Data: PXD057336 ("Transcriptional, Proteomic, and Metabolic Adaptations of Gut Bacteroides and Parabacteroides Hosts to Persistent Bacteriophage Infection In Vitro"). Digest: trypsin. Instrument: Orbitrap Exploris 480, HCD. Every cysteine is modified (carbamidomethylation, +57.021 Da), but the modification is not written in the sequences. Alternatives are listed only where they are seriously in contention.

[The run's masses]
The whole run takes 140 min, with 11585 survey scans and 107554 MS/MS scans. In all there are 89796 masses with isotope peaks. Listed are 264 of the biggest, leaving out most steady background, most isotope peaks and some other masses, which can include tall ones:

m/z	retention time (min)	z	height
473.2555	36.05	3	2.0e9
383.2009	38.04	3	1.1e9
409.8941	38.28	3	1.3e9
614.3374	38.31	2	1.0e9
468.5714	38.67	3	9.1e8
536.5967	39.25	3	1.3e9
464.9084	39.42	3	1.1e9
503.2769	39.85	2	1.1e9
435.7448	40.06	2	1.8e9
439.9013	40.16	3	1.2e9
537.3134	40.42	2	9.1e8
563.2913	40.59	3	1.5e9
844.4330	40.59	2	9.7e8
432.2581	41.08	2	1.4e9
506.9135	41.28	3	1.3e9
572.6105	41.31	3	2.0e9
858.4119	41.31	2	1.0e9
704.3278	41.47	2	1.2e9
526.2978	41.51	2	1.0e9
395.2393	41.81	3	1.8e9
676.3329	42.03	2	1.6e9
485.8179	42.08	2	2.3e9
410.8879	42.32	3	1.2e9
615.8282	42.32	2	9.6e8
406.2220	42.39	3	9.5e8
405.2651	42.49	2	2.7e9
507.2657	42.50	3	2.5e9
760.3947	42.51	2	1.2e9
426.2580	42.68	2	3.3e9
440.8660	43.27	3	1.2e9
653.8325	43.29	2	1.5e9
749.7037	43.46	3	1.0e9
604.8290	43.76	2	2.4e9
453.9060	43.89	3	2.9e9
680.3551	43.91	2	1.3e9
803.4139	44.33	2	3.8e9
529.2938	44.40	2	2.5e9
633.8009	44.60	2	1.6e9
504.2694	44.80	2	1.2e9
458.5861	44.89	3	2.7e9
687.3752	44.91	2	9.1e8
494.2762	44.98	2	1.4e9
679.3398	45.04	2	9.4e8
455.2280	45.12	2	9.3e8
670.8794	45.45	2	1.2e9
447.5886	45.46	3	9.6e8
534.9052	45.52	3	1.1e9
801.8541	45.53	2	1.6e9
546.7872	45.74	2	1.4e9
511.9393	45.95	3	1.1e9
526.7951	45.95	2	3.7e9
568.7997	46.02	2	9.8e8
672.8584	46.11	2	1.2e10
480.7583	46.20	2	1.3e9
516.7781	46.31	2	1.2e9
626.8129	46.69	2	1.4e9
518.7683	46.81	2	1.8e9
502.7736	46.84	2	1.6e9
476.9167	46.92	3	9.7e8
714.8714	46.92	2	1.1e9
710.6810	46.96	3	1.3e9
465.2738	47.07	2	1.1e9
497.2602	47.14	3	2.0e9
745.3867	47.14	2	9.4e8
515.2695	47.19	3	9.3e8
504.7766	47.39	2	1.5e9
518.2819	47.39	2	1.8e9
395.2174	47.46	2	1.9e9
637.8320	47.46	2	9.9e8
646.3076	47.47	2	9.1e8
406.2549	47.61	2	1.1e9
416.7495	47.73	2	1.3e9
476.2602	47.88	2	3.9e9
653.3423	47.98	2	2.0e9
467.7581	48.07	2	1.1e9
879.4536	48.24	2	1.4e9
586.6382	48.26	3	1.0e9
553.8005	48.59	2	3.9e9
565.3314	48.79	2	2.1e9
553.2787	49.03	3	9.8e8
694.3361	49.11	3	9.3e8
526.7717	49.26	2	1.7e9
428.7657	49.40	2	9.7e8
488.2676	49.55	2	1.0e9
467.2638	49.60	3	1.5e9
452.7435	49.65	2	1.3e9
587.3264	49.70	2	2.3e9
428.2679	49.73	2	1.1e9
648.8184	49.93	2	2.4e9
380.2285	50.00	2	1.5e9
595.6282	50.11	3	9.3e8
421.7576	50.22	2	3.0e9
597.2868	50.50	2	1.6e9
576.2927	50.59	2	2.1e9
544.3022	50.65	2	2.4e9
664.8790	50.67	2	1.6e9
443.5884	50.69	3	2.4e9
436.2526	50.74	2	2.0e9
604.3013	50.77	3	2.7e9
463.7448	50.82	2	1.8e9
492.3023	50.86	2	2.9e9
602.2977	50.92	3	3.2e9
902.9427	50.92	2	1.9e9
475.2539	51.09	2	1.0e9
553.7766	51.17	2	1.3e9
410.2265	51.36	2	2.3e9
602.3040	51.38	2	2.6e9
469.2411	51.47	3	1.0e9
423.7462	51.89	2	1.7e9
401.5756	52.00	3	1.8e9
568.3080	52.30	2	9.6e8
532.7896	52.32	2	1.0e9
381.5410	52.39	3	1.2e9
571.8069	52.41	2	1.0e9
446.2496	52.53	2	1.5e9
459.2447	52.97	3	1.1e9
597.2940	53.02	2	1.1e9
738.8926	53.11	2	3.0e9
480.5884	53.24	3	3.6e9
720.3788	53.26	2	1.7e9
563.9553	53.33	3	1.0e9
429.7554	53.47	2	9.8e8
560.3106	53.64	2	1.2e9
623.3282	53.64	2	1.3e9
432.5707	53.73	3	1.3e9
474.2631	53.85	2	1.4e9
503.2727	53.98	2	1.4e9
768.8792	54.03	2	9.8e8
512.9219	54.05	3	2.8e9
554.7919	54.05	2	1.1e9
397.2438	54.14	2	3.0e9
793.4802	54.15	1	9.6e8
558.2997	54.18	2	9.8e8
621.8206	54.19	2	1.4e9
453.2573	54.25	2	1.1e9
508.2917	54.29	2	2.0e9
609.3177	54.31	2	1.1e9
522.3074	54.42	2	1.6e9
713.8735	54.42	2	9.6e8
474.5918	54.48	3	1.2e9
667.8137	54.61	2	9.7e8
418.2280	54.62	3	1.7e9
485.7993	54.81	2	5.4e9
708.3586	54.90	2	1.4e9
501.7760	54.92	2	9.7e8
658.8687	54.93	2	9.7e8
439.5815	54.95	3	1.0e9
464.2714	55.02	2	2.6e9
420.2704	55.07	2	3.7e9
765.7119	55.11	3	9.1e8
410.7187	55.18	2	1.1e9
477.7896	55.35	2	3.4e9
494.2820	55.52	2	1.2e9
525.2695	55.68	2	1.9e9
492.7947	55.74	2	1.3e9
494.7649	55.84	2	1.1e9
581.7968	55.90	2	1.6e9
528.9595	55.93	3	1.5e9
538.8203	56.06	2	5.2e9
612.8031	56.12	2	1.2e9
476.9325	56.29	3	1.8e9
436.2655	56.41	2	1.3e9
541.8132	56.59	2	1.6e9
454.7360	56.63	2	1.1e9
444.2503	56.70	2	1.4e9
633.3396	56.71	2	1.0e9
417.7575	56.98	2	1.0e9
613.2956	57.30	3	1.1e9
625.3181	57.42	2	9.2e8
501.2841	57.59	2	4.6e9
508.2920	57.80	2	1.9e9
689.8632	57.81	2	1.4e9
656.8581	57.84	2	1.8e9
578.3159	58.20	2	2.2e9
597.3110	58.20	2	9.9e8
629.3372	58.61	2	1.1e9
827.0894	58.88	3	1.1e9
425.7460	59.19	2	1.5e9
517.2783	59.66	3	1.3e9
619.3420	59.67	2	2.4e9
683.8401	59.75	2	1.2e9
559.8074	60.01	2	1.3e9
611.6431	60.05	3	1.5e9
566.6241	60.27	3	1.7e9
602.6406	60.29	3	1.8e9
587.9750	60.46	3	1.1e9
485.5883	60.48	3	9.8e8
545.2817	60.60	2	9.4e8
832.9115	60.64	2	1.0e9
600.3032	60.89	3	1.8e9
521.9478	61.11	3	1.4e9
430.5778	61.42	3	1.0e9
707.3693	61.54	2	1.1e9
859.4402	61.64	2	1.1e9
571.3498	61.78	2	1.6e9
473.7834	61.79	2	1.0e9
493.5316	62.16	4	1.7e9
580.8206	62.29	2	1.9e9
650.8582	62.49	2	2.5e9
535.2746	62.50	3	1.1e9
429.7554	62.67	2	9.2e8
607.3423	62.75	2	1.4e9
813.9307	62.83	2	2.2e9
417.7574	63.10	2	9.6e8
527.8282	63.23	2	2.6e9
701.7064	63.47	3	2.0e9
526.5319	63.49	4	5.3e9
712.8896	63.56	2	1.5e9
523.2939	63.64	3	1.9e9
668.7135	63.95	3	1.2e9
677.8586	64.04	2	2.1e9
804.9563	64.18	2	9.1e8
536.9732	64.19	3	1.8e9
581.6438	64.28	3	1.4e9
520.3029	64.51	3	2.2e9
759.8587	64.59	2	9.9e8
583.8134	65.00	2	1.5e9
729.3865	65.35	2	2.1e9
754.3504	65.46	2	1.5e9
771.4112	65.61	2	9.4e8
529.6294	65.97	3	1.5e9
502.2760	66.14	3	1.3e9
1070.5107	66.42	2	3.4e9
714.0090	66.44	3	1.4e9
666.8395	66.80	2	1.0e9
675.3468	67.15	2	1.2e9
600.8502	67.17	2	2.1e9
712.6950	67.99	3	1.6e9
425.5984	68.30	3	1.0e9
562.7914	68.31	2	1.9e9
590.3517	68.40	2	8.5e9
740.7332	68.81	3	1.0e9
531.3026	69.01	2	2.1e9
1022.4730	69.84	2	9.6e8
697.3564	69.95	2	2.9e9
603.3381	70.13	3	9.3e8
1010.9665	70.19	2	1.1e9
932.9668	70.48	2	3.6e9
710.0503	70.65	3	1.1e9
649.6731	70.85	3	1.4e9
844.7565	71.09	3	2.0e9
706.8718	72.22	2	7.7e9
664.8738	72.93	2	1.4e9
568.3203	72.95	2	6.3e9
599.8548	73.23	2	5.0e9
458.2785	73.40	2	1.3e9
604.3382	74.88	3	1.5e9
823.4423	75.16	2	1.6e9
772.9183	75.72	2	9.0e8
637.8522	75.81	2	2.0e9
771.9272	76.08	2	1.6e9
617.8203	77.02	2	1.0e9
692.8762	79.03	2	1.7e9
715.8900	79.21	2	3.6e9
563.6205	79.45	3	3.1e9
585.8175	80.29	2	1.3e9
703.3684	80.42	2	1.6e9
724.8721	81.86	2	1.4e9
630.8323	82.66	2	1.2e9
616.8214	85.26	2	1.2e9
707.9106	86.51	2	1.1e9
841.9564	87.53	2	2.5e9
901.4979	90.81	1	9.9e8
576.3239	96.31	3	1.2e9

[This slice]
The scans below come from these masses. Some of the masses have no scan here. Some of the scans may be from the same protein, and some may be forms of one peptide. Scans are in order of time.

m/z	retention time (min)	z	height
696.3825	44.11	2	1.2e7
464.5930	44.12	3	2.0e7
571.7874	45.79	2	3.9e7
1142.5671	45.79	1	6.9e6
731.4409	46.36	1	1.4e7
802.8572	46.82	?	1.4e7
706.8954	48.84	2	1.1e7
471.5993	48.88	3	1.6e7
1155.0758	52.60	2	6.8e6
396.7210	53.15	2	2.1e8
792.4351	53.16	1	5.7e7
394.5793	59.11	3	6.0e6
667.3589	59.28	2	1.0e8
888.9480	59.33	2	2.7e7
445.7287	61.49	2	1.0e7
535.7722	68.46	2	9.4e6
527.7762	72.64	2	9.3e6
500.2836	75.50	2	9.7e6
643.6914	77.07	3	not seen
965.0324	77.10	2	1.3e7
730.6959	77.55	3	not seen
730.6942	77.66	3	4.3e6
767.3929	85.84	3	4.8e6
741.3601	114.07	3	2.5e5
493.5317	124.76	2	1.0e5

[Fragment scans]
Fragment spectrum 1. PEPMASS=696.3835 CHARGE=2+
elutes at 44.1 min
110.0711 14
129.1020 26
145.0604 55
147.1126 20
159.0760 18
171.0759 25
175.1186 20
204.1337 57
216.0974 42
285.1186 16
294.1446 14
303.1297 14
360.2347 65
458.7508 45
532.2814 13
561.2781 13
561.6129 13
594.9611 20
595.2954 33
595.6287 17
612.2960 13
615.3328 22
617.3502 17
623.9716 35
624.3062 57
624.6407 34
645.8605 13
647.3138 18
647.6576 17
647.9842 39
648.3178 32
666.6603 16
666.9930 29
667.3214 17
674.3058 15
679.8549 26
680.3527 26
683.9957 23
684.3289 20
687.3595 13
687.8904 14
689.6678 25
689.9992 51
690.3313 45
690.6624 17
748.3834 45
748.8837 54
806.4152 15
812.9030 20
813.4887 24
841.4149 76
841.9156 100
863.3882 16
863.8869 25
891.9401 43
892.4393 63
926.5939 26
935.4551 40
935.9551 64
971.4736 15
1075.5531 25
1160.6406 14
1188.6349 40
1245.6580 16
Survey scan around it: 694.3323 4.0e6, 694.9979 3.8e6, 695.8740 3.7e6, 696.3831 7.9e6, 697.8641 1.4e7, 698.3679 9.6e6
Annotated peaks: 147.11 y1 +K; 204.13 y2 +G; 813.49 y8; 617.35 y12^2; 645.86 y13^2 +G; 159.08 b2 +TG; 303.13 b4 +SG; 806.42 b8; 1075.55 b11 +PTA; 1188.63 b12 +I; 1245.66 b13 +G; 129.10 y1-H2O; 285.12 b4-H2O; 1160.64 a12
Sequences that fit:
* TGSGYIARPTAIGK: 0.99
Protein: Gliding motility protein GldM (gldM, A0A414L0T0, Bacteroides intestinalis)

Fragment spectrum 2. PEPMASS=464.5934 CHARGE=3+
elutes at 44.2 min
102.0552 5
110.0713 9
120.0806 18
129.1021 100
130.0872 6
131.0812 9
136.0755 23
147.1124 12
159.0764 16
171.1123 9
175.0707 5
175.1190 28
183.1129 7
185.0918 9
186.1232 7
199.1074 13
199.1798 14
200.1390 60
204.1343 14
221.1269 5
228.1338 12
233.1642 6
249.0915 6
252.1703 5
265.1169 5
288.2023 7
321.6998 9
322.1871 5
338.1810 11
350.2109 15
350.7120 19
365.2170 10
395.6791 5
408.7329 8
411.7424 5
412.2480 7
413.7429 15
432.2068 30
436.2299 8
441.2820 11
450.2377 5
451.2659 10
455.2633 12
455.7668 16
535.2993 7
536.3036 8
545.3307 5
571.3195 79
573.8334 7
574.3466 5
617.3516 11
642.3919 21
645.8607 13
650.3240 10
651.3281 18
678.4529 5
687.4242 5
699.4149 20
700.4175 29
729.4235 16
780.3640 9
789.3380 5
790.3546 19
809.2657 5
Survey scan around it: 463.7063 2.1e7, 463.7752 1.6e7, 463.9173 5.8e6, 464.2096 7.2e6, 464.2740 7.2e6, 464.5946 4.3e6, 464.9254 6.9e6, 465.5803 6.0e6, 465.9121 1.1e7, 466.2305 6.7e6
Same neutral mass as scan 1, in a different charge state and at about the same time. The peaks in common include scan 1's b2, y1, y2, y12^2 and y13^2.
Annotated peaks: 147.11 y1 +K; 204.13 y2 +G; 545.33 y10^2; 573.83 y11^2 +G; 617.35 y12^2 +S; 645.86 y13^2 +G; 159.08 b2 +TG; 650.32 b7; 129.10 y1-H2O; 130.09 y1-NH3; 186.12 y2-H2O; 131.08 a2; 136.08 imm Y
Sequences that fit:
* TGSGYIARPTAIGK: 0.90
Protein: Gliding motility protein GldM (gldM, A0A414L0T0, Bacteroides intestinalis)

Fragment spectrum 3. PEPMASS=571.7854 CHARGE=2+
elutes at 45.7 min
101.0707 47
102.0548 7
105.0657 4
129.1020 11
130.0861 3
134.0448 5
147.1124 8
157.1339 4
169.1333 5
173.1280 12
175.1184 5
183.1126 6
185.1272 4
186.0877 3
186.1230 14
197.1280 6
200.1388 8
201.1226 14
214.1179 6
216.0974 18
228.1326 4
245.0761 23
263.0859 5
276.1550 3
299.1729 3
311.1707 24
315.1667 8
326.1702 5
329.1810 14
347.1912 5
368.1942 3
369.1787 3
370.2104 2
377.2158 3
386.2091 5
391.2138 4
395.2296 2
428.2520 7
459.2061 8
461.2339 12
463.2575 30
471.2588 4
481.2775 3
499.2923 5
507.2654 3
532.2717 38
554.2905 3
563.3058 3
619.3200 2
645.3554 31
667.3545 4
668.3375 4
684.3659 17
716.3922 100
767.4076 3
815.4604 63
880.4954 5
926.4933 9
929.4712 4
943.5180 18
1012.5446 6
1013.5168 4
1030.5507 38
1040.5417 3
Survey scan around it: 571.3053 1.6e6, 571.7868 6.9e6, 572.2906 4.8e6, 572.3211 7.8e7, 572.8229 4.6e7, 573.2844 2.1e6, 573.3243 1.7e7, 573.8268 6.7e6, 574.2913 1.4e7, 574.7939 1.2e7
Annotated peaks: 134.04 y1 +D; 263.09 y2 +E; 459.21 y4 +PV; 929.47 y8; 214.12 b2 +NV; 684.37 b6; 391.21 b7^2 +P; 880.50 b8 +V; 245.08 y2-H2O; 554.29 y5-H2O; 186.12 a2; 102.05 imm E
Sequences that fit:
* NVNKDIPVED: 0.90
Protein: Transporter, major facilitator family protein (HMPREF2531_00770, A0A139LRY9, Bacteroides intestinalis)
Further peaks fit a co-eluting peptide: ISQVAIANAEK, charge 2, m/z 572.32; its peaks: 147.11 y1; 201.12 b2; 276.16 y2; 329.18 b3; 347.19 y3; 428.25 b4; 461.23 y4; 532.27 y5; 645.36 y6; 716.39 y7; 815.46 y8; 943.52 y9; 1030.55 y10

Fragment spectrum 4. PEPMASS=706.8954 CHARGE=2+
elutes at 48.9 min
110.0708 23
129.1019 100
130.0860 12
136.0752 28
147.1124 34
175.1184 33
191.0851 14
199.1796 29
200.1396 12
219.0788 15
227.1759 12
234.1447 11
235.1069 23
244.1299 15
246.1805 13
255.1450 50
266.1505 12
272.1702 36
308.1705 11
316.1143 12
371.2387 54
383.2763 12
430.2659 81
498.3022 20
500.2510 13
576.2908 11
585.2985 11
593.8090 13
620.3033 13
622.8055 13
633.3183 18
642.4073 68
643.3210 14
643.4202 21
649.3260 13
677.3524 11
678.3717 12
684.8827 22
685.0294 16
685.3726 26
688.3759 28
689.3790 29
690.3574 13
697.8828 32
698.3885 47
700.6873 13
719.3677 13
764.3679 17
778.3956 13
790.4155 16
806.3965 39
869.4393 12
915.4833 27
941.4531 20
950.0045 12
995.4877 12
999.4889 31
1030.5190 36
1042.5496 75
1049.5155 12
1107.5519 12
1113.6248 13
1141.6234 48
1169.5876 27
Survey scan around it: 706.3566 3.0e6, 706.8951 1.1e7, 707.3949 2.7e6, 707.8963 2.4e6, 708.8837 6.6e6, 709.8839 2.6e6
Annotated peaks: 175.12 y1 +R; 272.17 y2 +P; 371.24 y3 +V; 915.48 y8; 1030.52 y9 +D; 593.81 y10^2 +R; 227.18 b2 +II; 383.28 b3 +R; 498.30 b4 +D; 1042.55 b9; 1141.62 b10 +V; 255.15 y2-NH3; 1169.59 y10-NH3; 585.30 y10-NH3^2; 199.18 a2; 1113.62 a10; 697.88 parent-H2O^2; 698.39 parent-NH3^2
Sequences that fit:
* IIRDNLSTEVPR: 0.99
Protein: Gliding motility protein GldM (gldM, A0A414L0T0, Bacteroides intestinalis)

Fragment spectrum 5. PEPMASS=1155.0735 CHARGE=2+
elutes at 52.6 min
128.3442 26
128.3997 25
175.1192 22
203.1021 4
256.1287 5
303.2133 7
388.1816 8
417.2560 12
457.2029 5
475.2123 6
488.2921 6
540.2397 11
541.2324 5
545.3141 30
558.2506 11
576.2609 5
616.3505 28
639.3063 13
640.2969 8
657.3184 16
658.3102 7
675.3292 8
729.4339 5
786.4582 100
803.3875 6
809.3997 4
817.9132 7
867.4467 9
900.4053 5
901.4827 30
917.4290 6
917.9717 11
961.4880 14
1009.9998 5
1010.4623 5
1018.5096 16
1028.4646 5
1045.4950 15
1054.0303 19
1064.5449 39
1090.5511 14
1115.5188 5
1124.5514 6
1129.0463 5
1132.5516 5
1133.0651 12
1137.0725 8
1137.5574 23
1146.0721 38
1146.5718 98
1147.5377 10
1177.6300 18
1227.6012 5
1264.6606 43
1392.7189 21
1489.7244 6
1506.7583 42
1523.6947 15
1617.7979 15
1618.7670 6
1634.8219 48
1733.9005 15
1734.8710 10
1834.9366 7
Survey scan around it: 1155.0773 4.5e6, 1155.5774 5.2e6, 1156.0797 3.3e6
Annotated peaks: 175.12 y1 +R; 303.21 y2 +K; 417.26 y3 +N; 488.29 y4 +A; 545.31 y5 +G; 616.35 y6 +A; 729.43 y7 +L; 786.46 y8 +G; 901.48 y9 +D; 1064.54 y10 +Y; 1177.63 y11 +L; 1264.66 y12 +S; 1392.72 y13 +Q; 1506.76 y14 +N; 1634.82 y15 +Q; 817.91 y15^2; 1733.90 y16 +V; 867.45 y16^2; 1834.94 y17 +T; 917.97 y17^2; 961.49 y18^2 +S; 1018.51 y19^2 +N; 1054.03 y20^2 +A; 203.10 b2 +TT; 388.18 b4 +AN; 475.21 b5 +S; 576.26 b6 +T; 675.33 b7 +V; 803.39 b8 +Q; 917.43 b9 +N; 1045.50 b10 +Q; 1523.69 b14; 1489.72 y14-NH3; 1617.80 y15-NH3; 809.40 y15-NH3^2; 1010.00 y19-NH3^2; 256.13 b3-H2O; 457.20 b5-H2O; 558.25 b6-H2O; 657.32 b7-H2O; 900.41 b9-NH3; 1028.46 b10-NH3; 1227.60 b12-H2O; 1146.07 parent-H2O^2; 1146.57 parent-NH3^2
Sequences that fit:
* TTANSTVQNQSLYDGLAGANKR: 0.99
Protein: Gliding motility protein GldM (gldM, A0A414L0T0, Bacteroides intestinalis)

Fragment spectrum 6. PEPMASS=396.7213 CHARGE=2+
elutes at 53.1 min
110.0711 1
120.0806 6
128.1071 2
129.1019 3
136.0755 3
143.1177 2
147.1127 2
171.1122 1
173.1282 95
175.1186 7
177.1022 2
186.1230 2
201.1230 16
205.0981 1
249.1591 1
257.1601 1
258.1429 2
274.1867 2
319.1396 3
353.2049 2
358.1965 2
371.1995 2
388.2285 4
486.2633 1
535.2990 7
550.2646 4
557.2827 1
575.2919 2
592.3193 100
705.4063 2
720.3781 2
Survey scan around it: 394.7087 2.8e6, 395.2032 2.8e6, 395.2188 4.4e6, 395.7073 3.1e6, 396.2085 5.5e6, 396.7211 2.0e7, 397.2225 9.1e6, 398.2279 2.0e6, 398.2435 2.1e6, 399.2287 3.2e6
Annotated peaks: 175.12 y1 +R; 274.19 y2 +V; 388.23 y3 +N; 535.30 y4 +F; 592.32 y5 +G; 705.41 y6 +L; 353.20 y6^2; 201.12 b2 +SL; 258.14 b3 +G; 257.16 y2-NH3; 371.20 y3-NH3; 575.29 y5-NH3; 173.13 a2; 143.12 int LG-CO; 171.11 int LG; 177.10 int GF-CO; 205.10 int GF; 319.14 int GFN; 120.08 imm F
Sequences that fit:
* SLGFNVR: 0.99
Protein: SusC/RagA family TonB-linked outer membrane protein (DWZ32_19145, A0A3E4L0X7, Bacteroides intestinalis)

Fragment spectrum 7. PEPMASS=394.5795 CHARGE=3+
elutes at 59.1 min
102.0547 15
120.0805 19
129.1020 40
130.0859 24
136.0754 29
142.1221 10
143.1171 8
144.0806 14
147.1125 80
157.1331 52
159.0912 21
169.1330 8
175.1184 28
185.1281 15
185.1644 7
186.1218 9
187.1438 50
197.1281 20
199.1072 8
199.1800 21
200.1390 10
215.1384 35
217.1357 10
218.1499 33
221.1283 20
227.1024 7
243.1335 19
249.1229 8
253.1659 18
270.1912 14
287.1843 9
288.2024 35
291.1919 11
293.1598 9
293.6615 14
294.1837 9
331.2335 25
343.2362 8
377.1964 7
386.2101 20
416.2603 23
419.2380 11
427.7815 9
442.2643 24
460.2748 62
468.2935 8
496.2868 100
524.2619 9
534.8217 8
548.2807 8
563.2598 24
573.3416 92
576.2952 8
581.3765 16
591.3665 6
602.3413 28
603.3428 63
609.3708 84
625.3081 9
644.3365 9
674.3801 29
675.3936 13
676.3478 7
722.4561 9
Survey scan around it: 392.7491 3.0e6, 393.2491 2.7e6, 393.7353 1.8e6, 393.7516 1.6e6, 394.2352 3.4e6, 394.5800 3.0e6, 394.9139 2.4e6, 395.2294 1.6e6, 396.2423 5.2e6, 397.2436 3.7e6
Annotated peaks: 147.11 y1 +K; 218.15 y2 +A; 331.23 y3 +L; 460.27 y4 +E; 287.18 y5^2 +I; 534.82 y9^2; 270.19 b2 +IR; 496.29 b4 +PE; 609.37 b5 +I; 722.46 b6 +I; 129.10 y1-H2O; 130.09 y1-NH3; 200.14 y2-H2O; 442.26 y4-H2O; 253.17 b2-NH3; 175.12 b3-H2O^2; 591.37 b5-H2O; 468.29 a4; 581.38 a5; 102.05 imm E
Sequences that fit:
* IRPEIIELAK: 0.99
Protein: DUF3810 domain-containing protein (EAJ06_08630, A0A4Q5HEL8, Bacteroides intestinalis)

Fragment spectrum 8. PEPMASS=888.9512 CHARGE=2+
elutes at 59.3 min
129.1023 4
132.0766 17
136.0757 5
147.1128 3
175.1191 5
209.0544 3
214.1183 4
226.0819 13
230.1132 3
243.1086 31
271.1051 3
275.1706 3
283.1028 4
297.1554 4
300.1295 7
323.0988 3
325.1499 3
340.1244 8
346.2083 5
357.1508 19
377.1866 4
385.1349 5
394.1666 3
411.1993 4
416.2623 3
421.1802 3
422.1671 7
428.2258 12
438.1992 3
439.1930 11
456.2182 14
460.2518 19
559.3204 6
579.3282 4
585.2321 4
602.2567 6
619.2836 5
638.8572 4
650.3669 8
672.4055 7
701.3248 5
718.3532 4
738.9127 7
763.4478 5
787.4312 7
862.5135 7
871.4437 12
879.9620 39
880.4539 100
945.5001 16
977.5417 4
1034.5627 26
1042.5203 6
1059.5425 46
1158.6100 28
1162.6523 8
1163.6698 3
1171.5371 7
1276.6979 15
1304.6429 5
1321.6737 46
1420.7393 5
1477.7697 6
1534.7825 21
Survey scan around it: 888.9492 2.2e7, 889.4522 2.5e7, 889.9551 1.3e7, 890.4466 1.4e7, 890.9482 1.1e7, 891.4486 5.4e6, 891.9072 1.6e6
Annotated peaks: 147.11 y1 +K; 275.17 y2 +Q; 346.21 y3 +A; 460.25 y4 +N; 559.32 y5 +V; 672.41 y6 +L; 787.43 y7 +D; 945.50 y9 +GT; 1059.54 y10 +N; 1158.61 y11 +V; 1321.67 y12 +Y; 1420.74 y13 +V; 1477.77 y14 +G; 1534.78 y15 +G; 243.11 b2 +NQ; 300.13 b3 +G; 357.15 b4 +G; 456.22 b5 +V; 619.28 b6 +Y; 718.35 b7 +V; 129.10 y1-H2O; 871.44 y8-NH3; 1042.52 y10-NH3; 1304.64 y12-NH3; 226.08 b2-NH3; 283.10 b3-NH3; 340.12 b4-NH3; 439.19 b5-NH3; 602.26 b6-NH3; 701.32 b7-NH3; 428.23 a5; 214.12 int VN; 136.08 imm Y
Sequences that fit:
* NQGGVYVNGTDLVNAQK: 0.99
Protein: SusC/RagA family TonB-linked outer membrane protein (DWZ32_19145, A0A3E4L0X7, Bacteroides intestinalis)
Further peaks fit a co-eluting peptide: QGDTVNKGDVIAYIQR, charge 2, m/z 888.97; its peaks: 175.12 y1; 416.26 y3; 579.33 y4; 763.45 y6; 862.51 y7; 977.54 y8; 1034.56 y9; 1162.65 y10; 1276.70 y11

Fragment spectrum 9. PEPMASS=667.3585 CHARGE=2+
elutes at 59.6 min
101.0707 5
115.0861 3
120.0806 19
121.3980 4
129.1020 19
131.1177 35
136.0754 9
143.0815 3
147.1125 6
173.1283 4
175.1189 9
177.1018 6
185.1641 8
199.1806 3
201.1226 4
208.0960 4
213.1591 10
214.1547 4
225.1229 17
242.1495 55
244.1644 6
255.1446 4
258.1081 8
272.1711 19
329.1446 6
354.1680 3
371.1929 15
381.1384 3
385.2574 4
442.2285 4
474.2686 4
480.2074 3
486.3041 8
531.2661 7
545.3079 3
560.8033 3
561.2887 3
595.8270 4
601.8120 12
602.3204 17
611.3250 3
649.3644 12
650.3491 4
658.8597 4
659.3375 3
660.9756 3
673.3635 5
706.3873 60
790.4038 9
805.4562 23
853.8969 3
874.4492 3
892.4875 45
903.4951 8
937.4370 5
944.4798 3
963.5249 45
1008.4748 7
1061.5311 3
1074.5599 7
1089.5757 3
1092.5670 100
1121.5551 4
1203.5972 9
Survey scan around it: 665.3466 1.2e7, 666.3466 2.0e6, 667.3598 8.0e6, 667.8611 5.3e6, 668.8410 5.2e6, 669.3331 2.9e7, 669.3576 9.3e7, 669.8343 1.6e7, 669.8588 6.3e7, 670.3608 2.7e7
Annotated peaks: 175.12 y1 +R; 272.17 y2 +P; 385.26 y3 +I; 486.30 y4 +T; 649.36 y5 +Y; 706.39 y6 +G; 805.46 y7 +V; 892.49 y8 +S; 963.52 y9 +A; 1092.57 y10 +E; 242.15 b2 +LQ; 371.19 b3 +E; 442.23 b4 +A; 255.14 y2-NH3; 1074.56 y10-H2O; 1203.60 y11-NH3; 601.81 y11-H2O^2; 225.12 b2-NH3; 354.17 b3-NH3; 214.15 a2; 258.11 int QE; 329.14 int QEA; 101.07 imm Q; 136.08 imm Y
Sequences that fit:
* LQEASVGYTIPR: 0.99
Protein: SusC/RagA family TonB-linked outer membrane protein (DWZ32_19145, A0A3E4L0X7, Bacteroides intestinalis)

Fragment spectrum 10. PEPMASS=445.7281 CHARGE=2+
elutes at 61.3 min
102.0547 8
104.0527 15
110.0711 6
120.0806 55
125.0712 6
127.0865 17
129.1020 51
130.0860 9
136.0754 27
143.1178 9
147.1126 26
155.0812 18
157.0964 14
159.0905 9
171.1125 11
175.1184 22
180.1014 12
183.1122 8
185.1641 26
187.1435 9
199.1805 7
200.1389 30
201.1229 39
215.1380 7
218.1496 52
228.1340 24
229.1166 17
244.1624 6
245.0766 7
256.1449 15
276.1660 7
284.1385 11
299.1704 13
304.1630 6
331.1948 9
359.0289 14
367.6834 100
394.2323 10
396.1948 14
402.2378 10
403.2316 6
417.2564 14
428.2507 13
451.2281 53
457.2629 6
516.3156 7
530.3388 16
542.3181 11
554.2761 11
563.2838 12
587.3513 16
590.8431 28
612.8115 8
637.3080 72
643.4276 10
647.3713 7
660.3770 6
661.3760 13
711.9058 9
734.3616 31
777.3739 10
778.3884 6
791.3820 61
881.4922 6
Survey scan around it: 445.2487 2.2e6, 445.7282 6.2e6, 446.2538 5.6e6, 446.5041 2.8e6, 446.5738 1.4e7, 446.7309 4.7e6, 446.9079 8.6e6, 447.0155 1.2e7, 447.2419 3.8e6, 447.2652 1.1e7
Annotated peaks: 175.12 y1 +R; 304.16 y2 +E; 451.23 y3 +F; 637.31 y4 +W; 734.36 y5 +P; 367.68 y5^2; 791.38 y6 +G; 396.19 y6^2; 157.10 b2 +VG; 129.10 a2; 127.09 int GP-CO; 155.08 int GP; 256.14 int PW-CO; 284.14 int PW; 102.05 imm E; 120.08 imm F; 159.09 imm W
Sequences that fit:
* VGPWFER: 0.99
Protein: Gliding motility protein GldM (gldM, A0A414L0T0, Bacteroides intestinalis)

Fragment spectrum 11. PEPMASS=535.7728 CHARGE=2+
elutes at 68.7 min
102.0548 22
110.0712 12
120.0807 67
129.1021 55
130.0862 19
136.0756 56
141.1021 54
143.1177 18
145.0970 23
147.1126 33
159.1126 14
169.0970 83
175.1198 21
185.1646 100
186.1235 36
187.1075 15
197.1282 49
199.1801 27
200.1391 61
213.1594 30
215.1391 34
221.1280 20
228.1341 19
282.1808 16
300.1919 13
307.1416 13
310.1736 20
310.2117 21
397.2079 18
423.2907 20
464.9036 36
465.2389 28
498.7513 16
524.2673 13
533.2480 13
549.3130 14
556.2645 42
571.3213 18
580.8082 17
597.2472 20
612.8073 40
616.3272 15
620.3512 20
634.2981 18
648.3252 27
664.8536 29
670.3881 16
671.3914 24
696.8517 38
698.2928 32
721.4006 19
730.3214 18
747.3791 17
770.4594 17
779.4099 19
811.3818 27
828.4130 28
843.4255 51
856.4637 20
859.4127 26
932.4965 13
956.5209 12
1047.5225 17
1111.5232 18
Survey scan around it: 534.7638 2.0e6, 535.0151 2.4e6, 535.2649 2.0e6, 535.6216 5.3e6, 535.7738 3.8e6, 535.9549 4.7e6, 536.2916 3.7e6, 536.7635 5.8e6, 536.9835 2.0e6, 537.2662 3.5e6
Annotated peaks: 147.11 y1 +K; 307.14 y2 +C; 730.32 y5 +M(ox)LY; 843.43 y6 +L; 228.13 b2 +NL; 129.10 y1-H2O; 130.09 y1-NH3; 779.41 y6-CH4SO; 747.38 b6-NH3; 200.14 a2; 136.08 imm Y
Sequences that fit:
* NLLM(ox)LYCK: 0.95
Protein: SusC/RagA family TonB-linked outer membrane protein (DWZ32_19145, A0A3E4L0X7, Bacteroides intestinalis)

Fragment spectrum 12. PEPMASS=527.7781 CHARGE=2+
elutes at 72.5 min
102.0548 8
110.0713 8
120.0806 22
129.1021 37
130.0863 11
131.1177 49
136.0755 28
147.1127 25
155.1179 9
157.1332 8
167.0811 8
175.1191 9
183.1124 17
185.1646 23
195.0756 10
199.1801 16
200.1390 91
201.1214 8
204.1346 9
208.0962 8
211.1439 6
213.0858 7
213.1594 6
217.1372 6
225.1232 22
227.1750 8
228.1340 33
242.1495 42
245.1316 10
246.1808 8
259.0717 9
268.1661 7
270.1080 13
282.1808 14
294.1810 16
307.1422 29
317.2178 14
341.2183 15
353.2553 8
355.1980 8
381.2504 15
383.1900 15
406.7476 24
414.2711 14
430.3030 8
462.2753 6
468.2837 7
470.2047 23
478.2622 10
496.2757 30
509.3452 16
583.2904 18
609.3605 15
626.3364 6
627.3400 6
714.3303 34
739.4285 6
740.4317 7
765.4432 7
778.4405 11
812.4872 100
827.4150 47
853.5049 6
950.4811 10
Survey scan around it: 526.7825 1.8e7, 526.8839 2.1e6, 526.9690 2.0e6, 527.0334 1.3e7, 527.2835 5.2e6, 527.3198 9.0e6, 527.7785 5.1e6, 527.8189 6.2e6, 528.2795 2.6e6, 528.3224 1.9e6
Against scan 11, the neutral mass is about 15.99 Da lighter. Shared peaks include that scan's b2, y1 and y2. Moved by the same mass: scan 11's y5 to 714.33.
Annotated peaks: 147.11 y1 +K; 307.14 y2 +C; 470.20 y3 +Y; 583.29 y4 +L; 714.33 y5 +M; 827.42 y6 +L; 228.13 b2 +NL; 341.22 b3 +L; 129.10 y1-H2O; 130.09 y1-NH3; 200.14 a2; 136.08 imm Y
Sequences that fit:
* NLLMLYCK: 0.90
Protein: SusC/RagA family TonB-linked outer membrane protein (DWZ32_19145, A0A3E4L0X7, Bacteroides intestinalis)

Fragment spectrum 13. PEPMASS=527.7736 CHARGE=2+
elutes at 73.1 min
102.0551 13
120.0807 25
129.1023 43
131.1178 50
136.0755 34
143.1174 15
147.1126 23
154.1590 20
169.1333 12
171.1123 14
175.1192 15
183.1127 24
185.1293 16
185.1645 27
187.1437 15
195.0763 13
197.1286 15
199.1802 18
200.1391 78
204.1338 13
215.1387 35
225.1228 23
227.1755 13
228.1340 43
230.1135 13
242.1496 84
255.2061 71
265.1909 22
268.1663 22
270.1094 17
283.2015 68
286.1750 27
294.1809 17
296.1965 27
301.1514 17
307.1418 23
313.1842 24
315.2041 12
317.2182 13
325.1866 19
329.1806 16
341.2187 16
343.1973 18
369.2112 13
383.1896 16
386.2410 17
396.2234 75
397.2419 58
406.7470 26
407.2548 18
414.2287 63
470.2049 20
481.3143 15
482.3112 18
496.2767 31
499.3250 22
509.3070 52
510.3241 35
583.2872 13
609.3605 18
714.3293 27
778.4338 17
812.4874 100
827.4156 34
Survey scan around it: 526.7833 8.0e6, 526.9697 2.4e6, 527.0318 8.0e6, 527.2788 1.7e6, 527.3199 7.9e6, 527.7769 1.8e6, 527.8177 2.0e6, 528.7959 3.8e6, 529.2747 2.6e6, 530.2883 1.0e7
Same precursor as scan 12. Shared peaks include that scan's b2, b3, y1, y2, y3, y4, y5 and y6.
Annotated peaks: 147.11 y1 +K; 307.14 y2 +C; 470.20 y3 +Y; 583.29 y4 +L; 714.33 y5 +M; 827.42 y6 +L; 228.13 b2 +NL; 341.22 b3 +L; 129.10 y1-H2O; 200.14 a2; 136.08 imm Y
Sequences that fit:
* NLLMLYCK: 0.99
Protein: SusC/RagA family TonB-linked outer membrane protein (DWZ32_19145, A0A3E4L0X7, Bacteroides intestinalis)

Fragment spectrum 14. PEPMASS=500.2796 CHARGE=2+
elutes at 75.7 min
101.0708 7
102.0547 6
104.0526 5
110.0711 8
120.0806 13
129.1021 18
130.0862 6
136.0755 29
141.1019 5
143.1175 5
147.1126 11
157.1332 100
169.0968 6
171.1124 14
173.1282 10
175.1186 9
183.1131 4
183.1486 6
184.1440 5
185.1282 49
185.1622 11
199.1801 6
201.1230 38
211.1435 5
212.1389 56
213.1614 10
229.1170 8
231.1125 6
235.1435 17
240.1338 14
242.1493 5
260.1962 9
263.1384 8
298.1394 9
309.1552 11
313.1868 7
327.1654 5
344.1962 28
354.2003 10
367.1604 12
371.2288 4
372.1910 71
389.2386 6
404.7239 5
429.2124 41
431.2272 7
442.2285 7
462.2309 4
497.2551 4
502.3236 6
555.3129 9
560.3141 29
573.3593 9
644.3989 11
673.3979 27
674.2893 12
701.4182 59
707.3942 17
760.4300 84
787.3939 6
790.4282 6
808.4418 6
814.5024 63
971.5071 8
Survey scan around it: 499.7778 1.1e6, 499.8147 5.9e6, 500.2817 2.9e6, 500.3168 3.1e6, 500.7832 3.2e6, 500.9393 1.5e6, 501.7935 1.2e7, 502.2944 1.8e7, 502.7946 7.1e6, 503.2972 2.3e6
Annotated peaks: 147.11 y1 +K; 260.20 y2 +L; 240.13 b2 +(pyro)-QK; 327.17 b3 +S; 129.10 y1-H2O; 130.09 y1-NH3; 309.16 b3-H2O; 212.14 a2; 101.07 imm Q; 102.05 imm E
Sequences that fit:
* (pyro)-QKSLEGNLK: 0.55
Protein: AAA family ATPase (FSA05_20000, A0A5C6K6K8, Parabacteroides distasonis), if the peptide is right
Further peaks fit a co-eluting peptide: AILGAALELK, charge 2, m/z 499.81; its peaks: 185.13 b2; 389.24 y3; 502.32 y4; 573.36 y5; 644.40 y6; 701.42 y7; 814.50 y8

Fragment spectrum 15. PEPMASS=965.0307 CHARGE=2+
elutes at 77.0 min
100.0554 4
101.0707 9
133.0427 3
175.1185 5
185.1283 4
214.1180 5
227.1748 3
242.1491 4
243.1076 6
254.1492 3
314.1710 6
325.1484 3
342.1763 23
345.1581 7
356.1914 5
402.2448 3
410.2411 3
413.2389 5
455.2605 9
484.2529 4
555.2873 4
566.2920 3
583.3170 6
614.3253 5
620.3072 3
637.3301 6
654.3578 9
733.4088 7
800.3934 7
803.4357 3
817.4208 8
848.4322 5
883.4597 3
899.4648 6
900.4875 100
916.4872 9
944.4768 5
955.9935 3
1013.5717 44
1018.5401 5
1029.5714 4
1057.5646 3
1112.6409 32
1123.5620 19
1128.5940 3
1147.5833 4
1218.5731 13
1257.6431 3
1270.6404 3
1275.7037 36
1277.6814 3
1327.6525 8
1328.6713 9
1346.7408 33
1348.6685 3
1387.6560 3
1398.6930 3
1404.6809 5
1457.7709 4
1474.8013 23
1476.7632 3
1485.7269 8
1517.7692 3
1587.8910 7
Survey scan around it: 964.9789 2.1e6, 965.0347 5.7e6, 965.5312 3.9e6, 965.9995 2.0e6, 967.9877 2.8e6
Annotated peaks: 175.12 y1 +R; 803.44 y7; 900.49 y8 +P; 1013.57 y9 +I; 1112.64 y10 +V; 1275.70 y11 +Y; 1346.74 y12 +A; 1474.80 y13 +Q; 1587.89 y14 +L; 214.12 b2 +VN; 342.18 b3 +Q; 455.26 b4 +L; 583.32 b5 +Q; 654.36 b6 +A; 817.42 b7 +Y; 916.49 b8 +V; 1029.57 b9 +I; 883.46 y8-NH3; 1457.77 y13-NH3; 325.15 b3-NH3; 566.29 b5-NH3; 637.33 b6-NH3; 800.39 b7-NH3; 899.46 b8-NH3; 242.15 int QL; 243.11 int NQ; 356.19 int NQL; 484.25 int NQLQ; 101.07 imm Q
Sequences that fit:
* VNQLQAYVIPTSQNVVR: 0.99
Protein: a variant or close relative of Gliding motility protein GldM (gldM, A0A414L0T0, Bacteroides intestinalis)
Further peaks fit a co-eluting peptide: LAEVIQEEGIDPTSTSLK, charge 2, m/z 965.49; its peaks: 185.13 b2; 314.17 b3; 413.24 b4; 733.41 y7; 848.43 y8; 1018.54 y10; 1147.58 y11; 1404.68 y13; 1517.77 y14

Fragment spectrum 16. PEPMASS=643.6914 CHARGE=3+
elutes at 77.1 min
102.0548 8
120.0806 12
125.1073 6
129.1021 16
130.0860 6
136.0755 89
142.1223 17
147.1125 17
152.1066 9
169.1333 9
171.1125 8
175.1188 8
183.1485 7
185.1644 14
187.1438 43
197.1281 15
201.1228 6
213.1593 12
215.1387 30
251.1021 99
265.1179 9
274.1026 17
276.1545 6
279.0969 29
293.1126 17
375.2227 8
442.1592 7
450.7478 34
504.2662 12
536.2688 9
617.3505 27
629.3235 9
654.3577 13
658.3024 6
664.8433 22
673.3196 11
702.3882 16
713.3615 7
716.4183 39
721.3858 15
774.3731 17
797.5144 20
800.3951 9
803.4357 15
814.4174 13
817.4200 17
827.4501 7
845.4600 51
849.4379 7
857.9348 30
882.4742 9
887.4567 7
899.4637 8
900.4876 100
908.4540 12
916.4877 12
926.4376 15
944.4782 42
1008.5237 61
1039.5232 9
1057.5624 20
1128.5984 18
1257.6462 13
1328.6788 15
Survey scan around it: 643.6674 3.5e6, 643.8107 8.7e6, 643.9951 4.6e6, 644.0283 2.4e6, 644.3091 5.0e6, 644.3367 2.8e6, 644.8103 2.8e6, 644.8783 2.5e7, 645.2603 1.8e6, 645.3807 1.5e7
The same neutral mass as scan 15, in a different charge state and at about the same time. The peaks in common include scan 15's b6, b7, b8, y1, y7 and y8.
Annotated peaks: 175.12 y1 +R; 702.39 y6; 803.44 y7 +T; 900.49 y8 +P; 450.75 y8^2; 654.36 b6; 817.42 b7 +Y; 916.49 b8 +V; 882.47 y8-H2O; 800.40 b7-NH3; 899.46 b8-NH3; 136.08 imm Y
Sequences that fit:
* VNQLQAYVIPTSQNVVR: 0.90
Protein: a variant or close relative of Gliding motility protein GldM (gldM, A0A414L0T0, Bacteroides intestinalis)
Further peaks fit a co-eluting peptide: LTSGEIAEALGLTHSNTSK, charge 3, m/z 643.66; its peaks: 147.11 y1; 215.14 b2; 536.27 y5; 774.37 y7; 887.46 y8; 944.48 y9; 1057.56 y10; 1128.60 y11; 1257.65 y12; 1328.68 y13

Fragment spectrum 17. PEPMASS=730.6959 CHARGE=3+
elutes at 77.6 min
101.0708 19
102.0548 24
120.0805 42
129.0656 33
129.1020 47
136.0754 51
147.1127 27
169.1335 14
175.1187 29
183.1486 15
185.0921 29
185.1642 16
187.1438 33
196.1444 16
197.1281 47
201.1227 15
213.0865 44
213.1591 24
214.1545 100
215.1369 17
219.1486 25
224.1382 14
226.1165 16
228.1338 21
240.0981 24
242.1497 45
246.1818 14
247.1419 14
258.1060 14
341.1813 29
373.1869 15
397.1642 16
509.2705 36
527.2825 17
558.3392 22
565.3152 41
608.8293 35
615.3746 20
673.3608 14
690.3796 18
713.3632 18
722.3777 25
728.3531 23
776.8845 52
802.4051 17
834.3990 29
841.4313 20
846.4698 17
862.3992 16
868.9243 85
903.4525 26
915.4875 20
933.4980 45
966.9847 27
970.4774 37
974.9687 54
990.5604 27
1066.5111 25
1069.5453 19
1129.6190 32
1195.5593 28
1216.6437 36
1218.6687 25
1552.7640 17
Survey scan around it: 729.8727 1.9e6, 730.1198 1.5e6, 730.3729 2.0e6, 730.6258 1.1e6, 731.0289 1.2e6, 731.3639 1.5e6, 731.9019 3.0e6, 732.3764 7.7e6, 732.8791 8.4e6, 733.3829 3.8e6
Annotated peaks: 175.12 y1 +R; 558.34 y5; 673.36 y6 +D; 802.41 y7 +E; 903.45 y8 +T; 1066.51 y9 +Y; 1195.56 y10 +E; 728.35 y12^2 +FI; 1552.76 y13 +P; 776.88 y13^2; 868.92 y15^2 +PS; 974.97 y17^2 +PD; 242.15 b2 +QL; 224.14 b2-H2O; 101.07 a1; 214.15 a2; 102.05 imm E; 120.08 imm F; 136.08 imm Y
Sequences that fit:
* QLPDPSPFIEYTEDGTPKR: 0.99
Protein: Gliding motility protein GldM (gldM, A0A414L0T0, Bacteroides intestinalis)

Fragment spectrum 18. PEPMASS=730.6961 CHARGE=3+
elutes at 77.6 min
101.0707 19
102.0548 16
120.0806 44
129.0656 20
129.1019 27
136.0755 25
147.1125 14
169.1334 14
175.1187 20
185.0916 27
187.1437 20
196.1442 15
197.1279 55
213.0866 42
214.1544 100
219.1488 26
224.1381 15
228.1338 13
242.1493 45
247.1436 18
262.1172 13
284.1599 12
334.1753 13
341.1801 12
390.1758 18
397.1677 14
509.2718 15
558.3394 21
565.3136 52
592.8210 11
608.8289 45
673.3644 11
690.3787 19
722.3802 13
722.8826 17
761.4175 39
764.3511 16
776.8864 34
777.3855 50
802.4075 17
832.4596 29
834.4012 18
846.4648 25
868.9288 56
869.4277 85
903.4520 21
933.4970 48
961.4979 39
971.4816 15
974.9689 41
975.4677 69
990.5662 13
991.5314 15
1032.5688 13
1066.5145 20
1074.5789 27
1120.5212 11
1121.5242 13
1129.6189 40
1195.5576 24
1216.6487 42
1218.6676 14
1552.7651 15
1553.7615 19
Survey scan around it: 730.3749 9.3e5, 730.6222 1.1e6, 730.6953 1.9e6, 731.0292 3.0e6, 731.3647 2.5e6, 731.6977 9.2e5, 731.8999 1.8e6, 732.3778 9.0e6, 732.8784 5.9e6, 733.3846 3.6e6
Same precursor as scan 17 and at about the same time. Recurring here: scan 17's y7, y8, y9, y10, y13, y13^2, y15^2 and y17^2.
Annotated peaks: 175.12 y1 +R; 558.34 y5; 673.36 y6 +D; 802.41 y7 +E; 903.45 y8 +T; 1066.51 y9 +Y; 1195.56 y10 +E; 1552.77 y13 +PFI; 776.89 y13^2; 868.93 y15^2 +PS; 974.97 y17^2 +PD; 242.15 b2 +QL; 224.14 b2-H2O; 101.07 a1; 214.15 a2; 102.05 imm E; 120.08 imm F; 136.08 imm Y; 777.39 y13^2+i; 869.43 y15^2+i; 975.47 y17^2+i; 1553.76 y13+i
Sequences that fit:
* QLPDPSPFIEYTEDGTPKR: 0.99
Protein: Gliding motility protein GldM (gldM, A0A414L0T0, Bacteroides intestinalis)

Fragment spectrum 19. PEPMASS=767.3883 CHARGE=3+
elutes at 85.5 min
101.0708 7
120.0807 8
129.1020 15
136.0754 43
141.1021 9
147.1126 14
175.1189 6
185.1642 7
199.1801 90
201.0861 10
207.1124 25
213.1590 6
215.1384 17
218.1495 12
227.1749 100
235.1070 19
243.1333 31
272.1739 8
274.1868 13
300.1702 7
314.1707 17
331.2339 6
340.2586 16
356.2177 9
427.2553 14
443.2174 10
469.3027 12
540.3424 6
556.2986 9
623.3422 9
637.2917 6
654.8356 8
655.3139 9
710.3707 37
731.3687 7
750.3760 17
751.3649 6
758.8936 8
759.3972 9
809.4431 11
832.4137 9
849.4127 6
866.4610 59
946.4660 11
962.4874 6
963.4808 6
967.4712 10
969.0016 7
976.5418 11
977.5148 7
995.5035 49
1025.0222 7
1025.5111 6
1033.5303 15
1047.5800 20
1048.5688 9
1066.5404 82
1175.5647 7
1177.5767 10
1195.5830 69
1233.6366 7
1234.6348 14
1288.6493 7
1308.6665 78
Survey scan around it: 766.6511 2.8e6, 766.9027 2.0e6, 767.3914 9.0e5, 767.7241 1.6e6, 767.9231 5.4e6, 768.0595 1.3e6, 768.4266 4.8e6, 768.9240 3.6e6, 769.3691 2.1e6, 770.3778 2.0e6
Annotated peaks: 175.12 y1 +R; 274.19 y2 +V; 731.37 y6; 832.41 y7 +T; 946.47 y8 +N; 1175.56 y10 +TQ; 1288.65 y11 +L; 969.00 y17^2; 1033.53 y18^2 +E; 235.11 b2 +YA; 1025.02 y18-NH3^2; 207.11 a2; 101.07 imm Q; 136.08 imm Y
Sequences that fit:
* YAEGEVLHLLTQNTDVQDVR: 0.90
Protein: Gliding motility protein GldM (gldM, A0A414L0T0, Bacteroides intestinalis)
Further peaks fit a co-eluting peptide: IIIEAEGVSYEIAK, charge 2, m/z 767.92; its peaks: 147.11 y1; 218.15 y2; 227.17 b2; 331.23 y3; 340.26 b3; 469.30 b4; 540.34 b5; 623.34 y5; 710.37 y6; 809.44 y7; 866.46 y8; 995.50 y9; 1066.54 y10; 1195.58 y11; 1308.67 y12

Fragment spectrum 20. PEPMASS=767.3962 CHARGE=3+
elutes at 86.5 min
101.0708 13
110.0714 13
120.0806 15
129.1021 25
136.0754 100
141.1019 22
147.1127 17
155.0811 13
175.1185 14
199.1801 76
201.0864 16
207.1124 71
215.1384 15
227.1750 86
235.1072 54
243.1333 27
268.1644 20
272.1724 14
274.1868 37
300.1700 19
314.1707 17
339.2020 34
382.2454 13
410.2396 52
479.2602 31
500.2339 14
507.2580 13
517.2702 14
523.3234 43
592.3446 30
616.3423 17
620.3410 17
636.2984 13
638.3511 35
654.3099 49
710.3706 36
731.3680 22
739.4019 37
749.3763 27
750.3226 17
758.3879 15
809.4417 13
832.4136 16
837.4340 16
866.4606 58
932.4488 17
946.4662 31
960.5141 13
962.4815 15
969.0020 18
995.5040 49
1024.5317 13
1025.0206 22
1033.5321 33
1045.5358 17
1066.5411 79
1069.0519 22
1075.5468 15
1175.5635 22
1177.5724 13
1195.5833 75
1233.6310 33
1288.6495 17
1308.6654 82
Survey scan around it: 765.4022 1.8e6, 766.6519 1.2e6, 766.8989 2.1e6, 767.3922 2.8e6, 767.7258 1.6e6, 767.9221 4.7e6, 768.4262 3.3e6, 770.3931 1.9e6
The same precursor as scan 19. The peaks in common include scan 19's y2, y6, y7, y8, y10, y11, y17^2 and y18^2.
Annotated peaks: 175.12 y1 +R; 274.19 y2 +V; 517.27 y4 +QD; 616.34 y5 +V; 731.37 y6 +D; 832.41 y7 +T; 946.47 y8 +N; 1175.56 y10 +TQ; 1288.65 y11 +L; 969.00 y17^2; 1033.53 y18^2 +E; 1069.05 y19^2 +A; 235.11 b2 +YA; 1024.53 y18-H2O^2; 1025.02 y18-NH3^2; 207.11 a2; 479.26 int EVLH; 101.07 imm Q; 110.07 imm H; 136.08 imm Y
Sequences that fit:
* YAEGEVLHLLTQNTDVQDVR: 0.90
Protein: Gliding motility protein GldM (gldM, A0A414L0T0, Bacteroides intestinalis)
Further peaks fit a co-eluting peptide: IIIEAEGVSYEIAK, charge 2, m/z 767.92; its peaks: 147.11 y1; 227.18 b2; 710.37 y6; 809.44 y7; 866.46 y8; 995.50 y9; 1066.54 y10; 1195.58 y11; 1308.67 y12

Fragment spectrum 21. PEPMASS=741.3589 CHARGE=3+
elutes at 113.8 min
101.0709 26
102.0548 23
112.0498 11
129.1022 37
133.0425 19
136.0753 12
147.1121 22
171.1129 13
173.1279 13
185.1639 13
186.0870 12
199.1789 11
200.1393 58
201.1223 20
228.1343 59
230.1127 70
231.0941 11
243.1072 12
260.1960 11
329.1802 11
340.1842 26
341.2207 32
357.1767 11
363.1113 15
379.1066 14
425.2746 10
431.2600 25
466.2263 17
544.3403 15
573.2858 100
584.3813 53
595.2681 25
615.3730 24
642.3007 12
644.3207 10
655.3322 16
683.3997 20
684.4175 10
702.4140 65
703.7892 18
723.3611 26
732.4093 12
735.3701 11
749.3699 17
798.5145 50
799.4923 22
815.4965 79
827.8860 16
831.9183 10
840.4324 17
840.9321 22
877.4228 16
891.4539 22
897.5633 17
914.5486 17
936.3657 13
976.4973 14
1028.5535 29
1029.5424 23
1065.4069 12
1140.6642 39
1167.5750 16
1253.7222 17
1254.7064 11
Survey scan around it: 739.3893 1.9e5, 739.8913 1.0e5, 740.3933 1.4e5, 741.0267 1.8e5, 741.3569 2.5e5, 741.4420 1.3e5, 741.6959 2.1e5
Annotated peaks: -
Sequences that fit: not identified
Several fragments fit a peptide of similar m/z: MACPDM(ox)TLEQNVLSALGQVK, charge 3, m/z 741.03; its peaks: 147.11 y1; 431.26 y4; 702.41 y7; 815.50 y8; 936.37 b8; 1065.41 b9

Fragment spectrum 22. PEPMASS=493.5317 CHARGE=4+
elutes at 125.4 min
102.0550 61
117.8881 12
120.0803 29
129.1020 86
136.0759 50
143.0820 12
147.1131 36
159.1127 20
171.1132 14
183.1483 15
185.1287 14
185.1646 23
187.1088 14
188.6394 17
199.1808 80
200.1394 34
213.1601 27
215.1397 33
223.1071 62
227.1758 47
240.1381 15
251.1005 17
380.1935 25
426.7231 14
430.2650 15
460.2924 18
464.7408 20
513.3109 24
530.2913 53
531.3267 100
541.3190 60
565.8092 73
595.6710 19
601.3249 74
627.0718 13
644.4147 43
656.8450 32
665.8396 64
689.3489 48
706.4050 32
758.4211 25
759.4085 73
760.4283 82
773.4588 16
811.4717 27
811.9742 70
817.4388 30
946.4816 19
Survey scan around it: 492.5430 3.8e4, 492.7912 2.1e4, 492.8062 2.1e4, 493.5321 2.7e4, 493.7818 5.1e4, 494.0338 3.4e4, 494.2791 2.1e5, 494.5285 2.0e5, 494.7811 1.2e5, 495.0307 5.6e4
Annotated peaks: -
Sequences that fit: no confident match

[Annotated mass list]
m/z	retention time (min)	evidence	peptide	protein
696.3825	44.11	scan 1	TGSGYIARPTAIGK	gldM
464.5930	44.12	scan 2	TGSGYIARPTAIGK	gldM
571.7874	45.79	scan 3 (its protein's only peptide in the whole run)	NVNKDIPVED	Transporter, major facilitator family protein (A0A139LRY9) (rests on one peptide)
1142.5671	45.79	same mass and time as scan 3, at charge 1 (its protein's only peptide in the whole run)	NVNKDIPVED	Transporter, major facilitator family protein (A0A139LRY9) (rests on one peptide)
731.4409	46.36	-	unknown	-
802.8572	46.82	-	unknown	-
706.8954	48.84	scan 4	IIRDNLSTEVPR	gldM
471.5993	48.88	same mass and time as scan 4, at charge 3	IIRDNLSTEVPR	gldM
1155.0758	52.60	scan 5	TTANSTVQNQSLYDGLAGANKR	gldM
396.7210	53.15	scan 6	SLGFNVR	SusC/RagA family TonB-linked outer membrane protein (A0A3E4L0X7)
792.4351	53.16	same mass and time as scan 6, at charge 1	SLGFNVR	SusC/RagA family TonB-linked outer membrane protein (A0A3E4L0X7)
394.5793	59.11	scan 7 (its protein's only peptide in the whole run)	IRPEIIELAK	DUF3810 domain-containing protein (A0A4Q5HEL8) (rests on one peptide)
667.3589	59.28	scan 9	LQEASVGYTIPR	SusC/RagA family TonB-linked outer membrane protein (A0A3E4L0X7)
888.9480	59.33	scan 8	NQGGVYVNGTDLVNAQK	SusC/RagA family TonB-linked outer membrane protein (A0A3E4L0X7)
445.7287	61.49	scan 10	VGPWFER	gldM
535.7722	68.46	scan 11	NLLM(ox)LYCK	SusC/RagA family TonB-linked outer membrane protein (A0A3E4L0X7)
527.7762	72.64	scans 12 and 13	NLLMLYCK	SusC/RagA family TonB-linked outer membrane protein (A0A3E4L0X7)
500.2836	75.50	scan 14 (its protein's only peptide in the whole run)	(pyro)-QKSLEGNLK (uncertain)	AAA family ATPase (A0A5C6K6K8), if the peptide is right (rests on one peptide)
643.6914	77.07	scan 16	VNQLQAYVIPTSQNVVR	a variant or close relative of gldM
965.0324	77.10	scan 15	VNQLQAYVIPTSQNVVR	a variant or close relative of gldM
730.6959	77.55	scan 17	QLPDPSPFIEYTEDGTPKR	gldM
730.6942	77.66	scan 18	QLPDPSPFIEYTEDGTPKR	gldM
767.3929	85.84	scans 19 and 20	YAEGEVLHLLTQNTDVQDVR	gldM
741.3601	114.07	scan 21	unknown	-
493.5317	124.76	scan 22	unknown	-

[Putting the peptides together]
- Scans 1, 2, 4, 5, 10, 15, 16, 17, 18, 19 and 20: 7 peptides of Gliding motility protein GldM (gldM, A0A414L0T0, Bacteroides intestinalis) or of its close relatives.
- Scans 6, 8, 9, 11, 12 and 13: 4 peptides of SusC/RagA family TonB-linked outer membrane protein (DWZ32_19145, A0A3E4L0X7, Bacteroides intestinalis). These scans cover residues 1002-1018, 1042-1053, 1070-1077 and 1105-1111 of its 1114 residues.